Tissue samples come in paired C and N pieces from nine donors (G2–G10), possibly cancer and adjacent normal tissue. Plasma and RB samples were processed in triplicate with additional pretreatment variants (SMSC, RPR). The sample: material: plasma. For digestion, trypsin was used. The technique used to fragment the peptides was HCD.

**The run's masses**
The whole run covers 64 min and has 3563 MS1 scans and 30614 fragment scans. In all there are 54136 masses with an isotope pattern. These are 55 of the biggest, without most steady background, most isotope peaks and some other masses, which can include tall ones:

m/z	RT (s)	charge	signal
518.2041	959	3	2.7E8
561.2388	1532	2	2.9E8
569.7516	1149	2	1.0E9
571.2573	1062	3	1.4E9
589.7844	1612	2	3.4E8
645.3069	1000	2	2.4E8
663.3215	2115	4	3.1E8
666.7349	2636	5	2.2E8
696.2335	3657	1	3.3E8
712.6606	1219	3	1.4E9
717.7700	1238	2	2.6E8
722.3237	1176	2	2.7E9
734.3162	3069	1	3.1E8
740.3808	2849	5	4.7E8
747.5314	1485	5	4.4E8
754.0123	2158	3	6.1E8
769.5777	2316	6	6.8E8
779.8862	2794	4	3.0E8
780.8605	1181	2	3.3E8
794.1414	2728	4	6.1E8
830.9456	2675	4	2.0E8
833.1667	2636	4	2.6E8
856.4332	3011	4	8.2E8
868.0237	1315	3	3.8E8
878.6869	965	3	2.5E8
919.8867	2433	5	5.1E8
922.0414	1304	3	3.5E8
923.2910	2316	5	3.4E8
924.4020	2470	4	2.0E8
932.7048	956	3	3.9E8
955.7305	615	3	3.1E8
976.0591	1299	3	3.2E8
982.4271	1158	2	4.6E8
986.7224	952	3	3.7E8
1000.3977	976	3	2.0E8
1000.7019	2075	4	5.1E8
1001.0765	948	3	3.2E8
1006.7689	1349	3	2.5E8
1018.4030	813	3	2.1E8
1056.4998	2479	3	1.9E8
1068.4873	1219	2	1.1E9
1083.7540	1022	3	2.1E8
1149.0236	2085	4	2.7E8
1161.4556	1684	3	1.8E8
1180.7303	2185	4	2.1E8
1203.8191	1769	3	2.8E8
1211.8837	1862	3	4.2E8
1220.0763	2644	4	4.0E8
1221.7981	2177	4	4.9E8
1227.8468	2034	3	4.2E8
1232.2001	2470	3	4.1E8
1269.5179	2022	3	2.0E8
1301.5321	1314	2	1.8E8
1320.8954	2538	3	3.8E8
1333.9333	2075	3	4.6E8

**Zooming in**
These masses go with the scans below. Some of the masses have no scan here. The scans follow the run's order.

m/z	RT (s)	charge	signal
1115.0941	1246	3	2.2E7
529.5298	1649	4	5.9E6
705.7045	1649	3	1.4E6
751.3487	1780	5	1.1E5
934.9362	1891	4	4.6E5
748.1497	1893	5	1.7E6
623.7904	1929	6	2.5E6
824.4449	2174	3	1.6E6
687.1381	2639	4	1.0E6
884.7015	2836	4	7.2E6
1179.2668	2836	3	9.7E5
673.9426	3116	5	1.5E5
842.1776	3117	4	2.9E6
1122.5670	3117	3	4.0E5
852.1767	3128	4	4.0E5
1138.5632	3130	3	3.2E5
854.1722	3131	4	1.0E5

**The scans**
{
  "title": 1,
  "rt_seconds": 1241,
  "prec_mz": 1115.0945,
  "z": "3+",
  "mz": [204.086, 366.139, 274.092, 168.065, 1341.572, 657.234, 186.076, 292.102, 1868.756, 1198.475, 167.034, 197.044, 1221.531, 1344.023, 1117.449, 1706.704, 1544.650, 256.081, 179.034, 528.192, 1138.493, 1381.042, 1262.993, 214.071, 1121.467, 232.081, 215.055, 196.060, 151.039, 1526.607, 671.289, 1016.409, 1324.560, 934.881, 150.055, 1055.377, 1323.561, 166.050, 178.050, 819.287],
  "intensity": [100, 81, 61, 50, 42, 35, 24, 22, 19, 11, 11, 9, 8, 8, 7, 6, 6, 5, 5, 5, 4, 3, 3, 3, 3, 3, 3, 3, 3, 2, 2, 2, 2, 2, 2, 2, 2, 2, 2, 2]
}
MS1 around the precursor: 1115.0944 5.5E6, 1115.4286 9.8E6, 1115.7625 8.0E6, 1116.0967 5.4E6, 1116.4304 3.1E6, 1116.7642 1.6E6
Peak identities: nothing assigned
Shortlist: unknown

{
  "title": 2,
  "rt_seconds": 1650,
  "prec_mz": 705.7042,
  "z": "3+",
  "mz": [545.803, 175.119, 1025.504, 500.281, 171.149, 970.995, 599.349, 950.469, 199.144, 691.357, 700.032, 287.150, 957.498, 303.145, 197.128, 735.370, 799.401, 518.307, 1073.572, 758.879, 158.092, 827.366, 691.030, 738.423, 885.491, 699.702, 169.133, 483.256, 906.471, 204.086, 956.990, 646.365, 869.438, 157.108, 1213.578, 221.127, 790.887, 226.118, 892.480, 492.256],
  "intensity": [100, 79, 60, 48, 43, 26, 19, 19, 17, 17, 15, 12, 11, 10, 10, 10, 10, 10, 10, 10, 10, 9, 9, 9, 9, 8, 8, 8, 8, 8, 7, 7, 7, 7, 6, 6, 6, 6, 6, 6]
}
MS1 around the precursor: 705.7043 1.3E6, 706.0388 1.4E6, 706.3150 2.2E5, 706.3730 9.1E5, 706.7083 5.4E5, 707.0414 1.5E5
Peak identities: 175.119 is y1 +R; 500.281 is y4 +PVE; 599.349 is y5 +V; 545.803 is y9(2+); 735.370 is y12(2+) +YTD; 799.401 is y13(2+) +Q; 199.144 is b2 +VV; 518.307 is b4 +YR; 646.365 is b5 +Q; 1025.504 is b8 +YTD; 1213.578 is b10 +ST; 758.879 is b12(2+) +FR; 906.471 is b15(2+) +VPV; 970.995 is b16(2+) +E; 157.108 is y1-H2O; 158.092 is y1-NH3; 483.256 is y4-NH3; 738.423 is y6-NH3; 885.491 is y7-NH3; 1073.572 is y9-NH3; 790.887 is y13-NH3(2+); 950.469 is y15-NH3(2+); 171.149 is a2; 699.702 is parent-H2O(3+); 700.032 is parent-NH3(3+); 169.133 is int. VP-CO; 197.128 is int. VP; 492.256 is int. STFR
Shortlist:
- VVYRQYTDSTFRVPVER [high]

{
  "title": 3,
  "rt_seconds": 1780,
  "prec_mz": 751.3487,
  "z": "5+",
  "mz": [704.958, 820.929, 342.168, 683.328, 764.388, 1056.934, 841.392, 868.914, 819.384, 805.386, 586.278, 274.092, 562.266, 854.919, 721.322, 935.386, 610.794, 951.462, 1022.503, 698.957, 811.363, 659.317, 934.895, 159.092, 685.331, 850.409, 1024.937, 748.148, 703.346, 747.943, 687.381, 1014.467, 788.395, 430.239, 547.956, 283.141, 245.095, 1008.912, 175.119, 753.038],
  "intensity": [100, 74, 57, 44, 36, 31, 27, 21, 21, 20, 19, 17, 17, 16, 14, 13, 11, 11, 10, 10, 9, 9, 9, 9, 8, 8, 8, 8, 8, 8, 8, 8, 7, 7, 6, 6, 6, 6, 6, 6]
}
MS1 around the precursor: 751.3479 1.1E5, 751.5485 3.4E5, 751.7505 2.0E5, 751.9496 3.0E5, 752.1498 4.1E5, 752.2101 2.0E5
Peak identities: 175.119 is y1 +R; 703.346 is y7; 850.409 is y8 +F; 951.462 is y9 +T; 1022.503 is y10 +A; 811.363 is y15(2+); 934.895 is y17(2+) +SC[Carbamidomethyl]; 1056.934 is y19(2+) +PM[Oxidation]; 704.958 is y19(3+); 841.392 is b8; 562.266 is b11(2+) +PQG; 610.794 is b12(2+) +P; 659.317 is b13(2+) +P; 764.388 is b15(2+) +PL; 820.929 is b16(2+) +L; 685.331 is y7-H2O; 1024.937 is y19-CH4SO(2+); 747.943 is parent-NH3(5+); 245.095 is int. PM[Oxidation]; 283.141 is int. PQG; 748.148 is parent-NH3(5+)+i
Shortlist:
- DHSHGPPLPQGPPPLLPM[Oxidation]SC[Carbamidomethyl]SSC[Carbamidomethyl]QHATFGTNGAQR [fairly high]

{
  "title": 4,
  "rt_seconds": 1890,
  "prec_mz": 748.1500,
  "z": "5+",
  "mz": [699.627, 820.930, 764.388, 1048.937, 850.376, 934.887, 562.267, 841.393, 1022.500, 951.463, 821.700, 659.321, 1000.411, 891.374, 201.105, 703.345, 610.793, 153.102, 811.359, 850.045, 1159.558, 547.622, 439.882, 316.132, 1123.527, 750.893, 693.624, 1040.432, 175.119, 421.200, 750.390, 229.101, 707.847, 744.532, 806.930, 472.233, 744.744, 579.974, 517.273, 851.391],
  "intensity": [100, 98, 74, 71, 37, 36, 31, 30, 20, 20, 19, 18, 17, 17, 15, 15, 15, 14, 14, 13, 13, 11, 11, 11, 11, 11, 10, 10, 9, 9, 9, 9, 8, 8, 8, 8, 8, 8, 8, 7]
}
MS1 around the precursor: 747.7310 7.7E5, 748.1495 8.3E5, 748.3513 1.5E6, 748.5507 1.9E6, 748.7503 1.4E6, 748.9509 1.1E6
Relative to scan 3, the neutral mass is about 15.99 Da lighter. The peaks in common include scan 3's b15(2+), b16(2+), y1, y7, y9, y10, y15(2+) and y17(2+). Shifted by that mass, divided by the ion's charge: that scan's y19(2+) to 1048.937, y19(3+) to 699.627.
Peak identities: 175.119 is y1 +R; 703.345 is y7; 951.463 is y9 +TF; 1022.500 is y10 +A; 1159.558 is y11 +H; 811.359 is y15(2+); 891.374 is y16(2+) +C[Carbamidomethyl]; 934.887 is y17(2+) +S; 1000.411 is y18(2+) +M; 1048.937 is y19(2+) +P; 699.627 is y19(3+); 316.132 is b6(2+); 841.393 is b8 +PL; 421.200 is b8(2+); 1123.527 is b11 +PQG; 562.267 is b11(2+); 610.793 is b12(2+) +P; 659.321 is b13(2+) +P; 439.882 is b13(3+); 707.847 is b14(2+) +P; 472.233 is b14(3+); 764.388 is b15(2+) +L; 820.930 is b16(2+) +L; 547.622 is b16(3+); 579.974 is b17(3+) +P; 1040.432 is y19-NH3(2+); 744.744 is parent-NH3(5+); 201.105 is int. PM-CO; 229.101 is int. PM
Shortlist:
- DHSHGPPLPQGPPPLLPMSC[Carbamidomethyl]SSC[Carbamidomethyl]QHATFGTNGAQR [high]

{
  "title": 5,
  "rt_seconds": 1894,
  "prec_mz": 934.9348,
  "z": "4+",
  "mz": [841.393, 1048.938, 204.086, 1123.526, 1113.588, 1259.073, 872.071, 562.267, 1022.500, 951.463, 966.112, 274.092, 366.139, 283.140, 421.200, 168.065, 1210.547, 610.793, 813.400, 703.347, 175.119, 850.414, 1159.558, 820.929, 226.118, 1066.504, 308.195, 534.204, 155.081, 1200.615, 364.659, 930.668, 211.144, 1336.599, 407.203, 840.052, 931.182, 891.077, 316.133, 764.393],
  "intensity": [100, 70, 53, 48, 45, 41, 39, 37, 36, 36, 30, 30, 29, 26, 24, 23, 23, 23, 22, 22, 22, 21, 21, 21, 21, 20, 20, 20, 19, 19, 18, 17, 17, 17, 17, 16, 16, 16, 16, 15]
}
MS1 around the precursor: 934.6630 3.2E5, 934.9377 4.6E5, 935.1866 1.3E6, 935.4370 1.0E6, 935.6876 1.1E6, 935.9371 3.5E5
Same neutral mass as scan 4, at another charge and at about the same time. Recurring here: scan 4's b15(2+), b16(2+), y1, y7, y9, y10, y11 and y19(2+).
Peak identities: 175.119 is y1 +R; 703.347 is y7; 850.414 is y8 +F; 951.463 is y9 +T; 1022.500 is y10 +A; 1159.558 is y11 +H; 1048.938 is y19(2+); 1210.547 is y22(2+) +PLL; 1259.073 is y23(2+) +P; 872.071 is y24(3+) +P; 891.077 is y25(3+) +G; 966.112 is y27(3+) +PQ; 534.204 is b5; 316.133 is b6(2+) +P; 364.659 is b7(2+) +P; 841.393 is b8 +L; 421.200 is b8(2+); 1066.504 is b10 +PQ; 1123.526 is b11 +G; 562.267 is b11(2+); 610.793 is b12(2+) +P; 764.393 is b15(2+) +PPL; 820.929 is b16(2+) +L; 813.400 is a8; 930.668 is parent-NH3(4+); 155.081 is int. GP; 211.144 is int. PL; 226.118 is int. PQ; 283.140 is int. PQG; 308.195 is int. PPL
Shortlist:
- DHSHGPPLPQGPPPLLPMSC[Carbamidomethyl]SSC[Carbamidomethyl]QHATFGTNGAQR [fairly high]

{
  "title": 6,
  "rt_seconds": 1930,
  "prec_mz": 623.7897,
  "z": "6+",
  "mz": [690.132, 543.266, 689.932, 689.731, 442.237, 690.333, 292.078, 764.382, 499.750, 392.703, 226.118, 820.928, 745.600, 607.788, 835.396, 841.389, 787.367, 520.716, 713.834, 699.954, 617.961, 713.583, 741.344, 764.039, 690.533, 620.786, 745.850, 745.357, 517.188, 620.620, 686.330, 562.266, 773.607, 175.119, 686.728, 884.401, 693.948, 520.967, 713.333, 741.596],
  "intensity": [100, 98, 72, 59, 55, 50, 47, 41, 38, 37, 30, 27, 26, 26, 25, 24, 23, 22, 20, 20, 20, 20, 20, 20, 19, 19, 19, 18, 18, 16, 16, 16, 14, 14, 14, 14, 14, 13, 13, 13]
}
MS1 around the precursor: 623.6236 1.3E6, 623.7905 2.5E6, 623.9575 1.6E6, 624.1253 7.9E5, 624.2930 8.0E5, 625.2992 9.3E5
Peak identities: nothing assigned
Shortlist: unassigned

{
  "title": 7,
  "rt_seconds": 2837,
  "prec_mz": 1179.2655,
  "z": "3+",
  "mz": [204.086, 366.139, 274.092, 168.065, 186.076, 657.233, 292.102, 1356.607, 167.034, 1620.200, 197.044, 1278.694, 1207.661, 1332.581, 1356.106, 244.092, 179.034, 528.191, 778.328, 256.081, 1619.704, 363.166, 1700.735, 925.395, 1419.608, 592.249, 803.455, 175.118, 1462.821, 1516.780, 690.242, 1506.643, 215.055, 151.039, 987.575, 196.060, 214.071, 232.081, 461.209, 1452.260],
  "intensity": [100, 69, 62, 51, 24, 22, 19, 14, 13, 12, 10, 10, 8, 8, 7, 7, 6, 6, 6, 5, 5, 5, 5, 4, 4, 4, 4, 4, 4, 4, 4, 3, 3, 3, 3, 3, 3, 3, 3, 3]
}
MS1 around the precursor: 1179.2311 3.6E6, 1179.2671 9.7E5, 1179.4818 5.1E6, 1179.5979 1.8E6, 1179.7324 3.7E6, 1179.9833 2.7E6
Peak identities: 803.455 is y7; 987.575 is y9 +AL; 1207.661 is y11 +GY; 1278.694 is y12 +A; 1462.821 is y14 +AI; 1452.260 is y26(2+); 1516.780 is y27(2+) +E; 244.092 is b3 +AGD
Shortlist:
- AGDFLEANYMNLQRSYTVAIAGYALAQMGRLK [fairly high]

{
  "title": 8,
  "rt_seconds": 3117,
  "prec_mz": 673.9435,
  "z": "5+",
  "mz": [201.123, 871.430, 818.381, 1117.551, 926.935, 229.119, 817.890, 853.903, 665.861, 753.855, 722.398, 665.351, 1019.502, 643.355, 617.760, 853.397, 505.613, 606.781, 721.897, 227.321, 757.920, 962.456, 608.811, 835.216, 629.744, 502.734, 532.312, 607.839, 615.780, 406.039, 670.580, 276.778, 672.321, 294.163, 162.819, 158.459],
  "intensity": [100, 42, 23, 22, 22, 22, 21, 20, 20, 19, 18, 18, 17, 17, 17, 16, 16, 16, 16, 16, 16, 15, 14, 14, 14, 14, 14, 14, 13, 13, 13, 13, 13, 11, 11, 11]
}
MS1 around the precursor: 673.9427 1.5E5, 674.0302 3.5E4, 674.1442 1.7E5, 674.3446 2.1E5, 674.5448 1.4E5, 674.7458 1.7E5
Peak identities: 871.430 is y7; 615.780 is y10(2+) +QQC; 672.321 is y11(2+) +L; 753.855 is y12(2+) +Y; 817.890 is y13(2+) +Q; 853.397 is y14(2+) +A; 926.935 is y15(2+) +F; 962.456 is y16(2+) +A; 229.119 is b2 +DL; 502.734 is b9(2+); 1117.551 is b10 +L; 608.811 is b11(2+) +V; 665.351 is b12(2+) +L; 721.897 is b13(2+) +I; 606.781 is y10-H2O(2+); 201.123 is a2; 722.398 is b13(2+)+i; 853.903 is y14(2+)+i
Shortlist:
- DLGEENFKALVLIAFAQYLQQCPFEDHVK [fairly high]

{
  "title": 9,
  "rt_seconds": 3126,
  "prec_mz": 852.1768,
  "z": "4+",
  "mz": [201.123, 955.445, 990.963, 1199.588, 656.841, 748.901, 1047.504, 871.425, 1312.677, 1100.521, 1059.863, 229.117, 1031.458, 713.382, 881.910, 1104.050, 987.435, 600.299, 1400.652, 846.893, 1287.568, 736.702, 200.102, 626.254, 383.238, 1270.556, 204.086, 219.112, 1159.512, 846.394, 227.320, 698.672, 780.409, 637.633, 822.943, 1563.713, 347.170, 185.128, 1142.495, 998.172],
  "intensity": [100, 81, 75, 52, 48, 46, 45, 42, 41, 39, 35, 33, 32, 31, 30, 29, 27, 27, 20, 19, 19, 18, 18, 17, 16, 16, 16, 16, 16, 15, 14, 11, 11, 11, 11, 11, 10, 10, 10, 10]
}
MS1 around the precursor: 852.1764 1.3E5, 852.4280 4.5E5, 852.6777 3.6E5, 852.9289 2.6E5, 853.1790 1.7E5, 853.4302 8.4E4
Peak identities: 383.238 is y3 +HVK; 871.425 is y7; 1031.458 is y8 +C[Carbamidomethyl]; 1159.512 is y9 +Q; 1287.568 is y10 +Q; 1400.652 is y11 +L; 1563.713 is y12 +Y; 846.394 is y13(2+) +Q; 881.910 is y14(2+) +A; 955.445 is y15(2+) +F; 990.963 is y16(2+) +A; 1047.504 is y17(2+) +I; 698.672 is y17(3+); 1104.050 is y18(2+) +L; 1059.863 is y27(3+); 229.117 is b2 +DL; 987.435 is b9; 1100.521 is b10 +L; 1199.588 is b11 +V; 600.299 is b11(2+); 1312.677 is b12 +L; 656.841 is b12(2+); 713.382 is b13(2+) +I; 748.901 is b14(2+) +A; 1142.495 is y9-NH3; 1270.556 is y10-NH3; 201.123 is a2; 185.128 is int. AL; 200.102 is int. AQ; 219.112 is int. AF; 347.170 is int. FAQ; 626.254 is int. PFEDH; 846.893 is y13(2+)+i
Shortlist:
- DLGEEN[Ammonia-loss]FKALVLIAFAQYLQQC[Carbamidomethyl]PFEDHVK [medium]

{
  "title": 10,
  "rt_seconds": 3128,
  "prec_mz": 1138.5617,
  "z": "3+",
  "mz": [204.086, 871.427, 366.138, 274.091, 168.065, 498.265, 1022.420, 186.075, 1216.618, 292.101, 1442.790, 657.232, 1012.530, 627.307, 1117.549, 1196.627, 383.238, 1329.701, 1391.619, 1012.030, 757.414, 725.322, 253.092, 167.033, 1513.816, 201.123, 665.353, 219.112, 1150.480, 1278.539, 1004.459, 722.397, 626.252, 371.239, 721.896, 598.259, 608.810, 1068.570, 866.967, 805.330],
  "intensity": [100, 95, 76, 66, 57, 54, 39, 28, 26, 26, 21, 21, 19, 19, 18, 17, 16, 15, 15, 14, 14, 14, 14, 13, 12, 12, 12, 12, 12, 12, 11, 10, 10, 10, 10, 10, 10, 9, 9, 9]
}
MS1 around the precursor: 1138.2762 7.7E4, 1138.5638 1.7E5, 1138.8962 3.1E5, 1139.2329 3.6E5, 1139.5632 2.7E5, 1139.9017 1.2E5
Relative to scan 8, the neutral mass is about 47.98 Da heavier. The peaks in common include scan 8's b10, b11(2+), b12(2+), b13(2+) and y7.
Peak identities: 383.238 is y3 +HVK; 498.265 is y4 +D; 627.307 is y5 +E; 871.427 is y7 +PF; 1022.420 is y8 +C[Trioxidation]; 1150.480 is y9 +Q; 1278.539 is y10 +Q; 1391.619 is y11 +L; 805.330 is b7; 1004.459 is b9 +KA; 1117.549 is b10 +L; 1216.618 is b11 +V; 608.810 is b11(2+); 1329.701 is b12 +L; 665.353 is b12(2+); 1442.790 is b13 +I; 721.896 is b13(2+); 1513.816 is b14 +A; 757.414 is b14(2+); 1012.030 is b18(2+); 1068.570 is b19(2+) +L; 1196.627 is b21(2+) +QQ; 201.123 is a2; 219.112 is int. AF; 253.092 is int. DH; 626.252 is int. PFEDH; 725.322 is int. PFEDHV; 722.397 is b13(2+)+i; 1012.530 is b18(2+)+i
Shortlist:
- DLGEENFKALVLIAFAQYLQQC[Trioxidation]PFEDHVK [fairly high]

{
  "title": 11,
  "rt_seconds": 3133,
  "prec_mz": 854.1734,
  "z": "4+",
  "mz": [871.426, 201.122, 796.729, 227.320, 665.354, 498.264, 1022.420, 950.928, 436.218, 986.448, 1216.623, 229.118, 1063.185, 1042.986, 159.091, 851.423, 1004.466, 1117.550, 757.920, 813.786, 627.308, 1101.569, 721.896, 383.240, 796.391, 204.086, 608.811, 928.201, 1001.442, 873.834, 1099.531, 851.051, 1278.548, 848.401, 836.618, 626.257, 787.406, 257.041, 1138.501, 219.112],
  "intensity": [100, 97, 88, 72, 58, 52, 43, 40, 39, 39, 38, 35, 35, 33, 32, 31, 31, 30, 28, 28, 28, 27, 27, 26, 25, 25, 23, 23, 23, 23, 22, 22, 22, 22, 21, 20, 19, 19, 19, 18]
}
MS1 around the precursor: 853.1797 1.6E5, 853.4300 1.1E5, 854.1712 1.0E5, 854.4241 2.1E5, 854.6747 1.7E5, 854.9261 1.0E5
Peak identities: 383.240 is y3 +HVK; 498.264 is y4 +D; 627.308 is y5 +E; 871.426 is y7 +PF; 436.218 is y7(2+); 1022.420 is y8 +C[Trioxidation]; 1278.548 is y10 +QQ; 950.928 is y15(2+); 986.448 is y16(2+) +A; 1042.986 is y17(2+) +I; 1099.531 is y18(2+) +L; 229.118 is b2 +DL; 1004.466 is b9; 1117.550 is b10 +L; 1216.623 is b11 +V; 608.811 is b11(2+); 665.354 is b12(2+) +L; 721.896 is b13(2+) +I; 201.122 is a2; 219.112 is int. AF; 626.257 is int. PFEDH
Shortlist:
- DLGEENFKALVLIAFAQYLQQC[Trioxidation]PFEDHVK [low]

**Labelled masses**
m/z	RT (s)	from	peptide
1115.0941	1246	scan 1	unknown
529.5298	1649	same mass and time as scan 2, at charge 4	VVYRQYTDSTFRVPVER
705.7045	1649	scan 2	VVYRQYTDSTFRVPVER
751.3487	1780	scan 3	DHSHGPPLPQGPPPLLPM[Oxidation]SC[Carbamidomethyl]SSC[Carbamidomethyl]QHATFGTNGAQR
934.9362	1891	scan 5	DHSHGPPLPQGPPPLLPMSC[Carbamidomethyl]SSC[Carbamidomethyl]QHATFGTNGAQR
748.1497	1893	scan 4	DHSHGPPLPQGPPPLLPMSC[Carbamidomethyl]SSC[Carbamidomethyl]QHATFGTNGAQR
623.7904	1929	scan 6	unknown
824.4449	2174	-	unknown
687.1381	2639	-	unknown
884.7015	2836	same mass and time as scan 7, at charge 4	AGDFLEANYMNLQRSYTVAIAGYALAQMGRLK
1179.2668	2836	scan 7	AGDFLEANYMNLQRSYTVAIAGYALAQMGRLK
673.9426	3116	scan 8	DLGEENFKALVLIAFAQYLQQCPFEDHVK
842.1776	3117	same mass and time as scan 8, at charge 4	DLGEENFKALVLIAFAQYLQQCPFEDHVK
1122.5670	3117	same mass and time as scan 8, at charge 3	DLGEENFKALVLIAFAQYLQQCPFEDHVK
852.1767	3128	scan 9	DLGEEN[Ammonia-loss]FKALVLIAFAQYLQQC[Carbamidomethyl]PFEDHVK (uncertain)
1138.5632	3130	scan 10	DLGEENFKALVLIAFAQYLQQC[Trioxidation]PFEDHVK
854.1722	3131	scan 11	DLGEENFKALVLIAFAQYLQQC[Trioxidation]PFEDHVK (only a guess)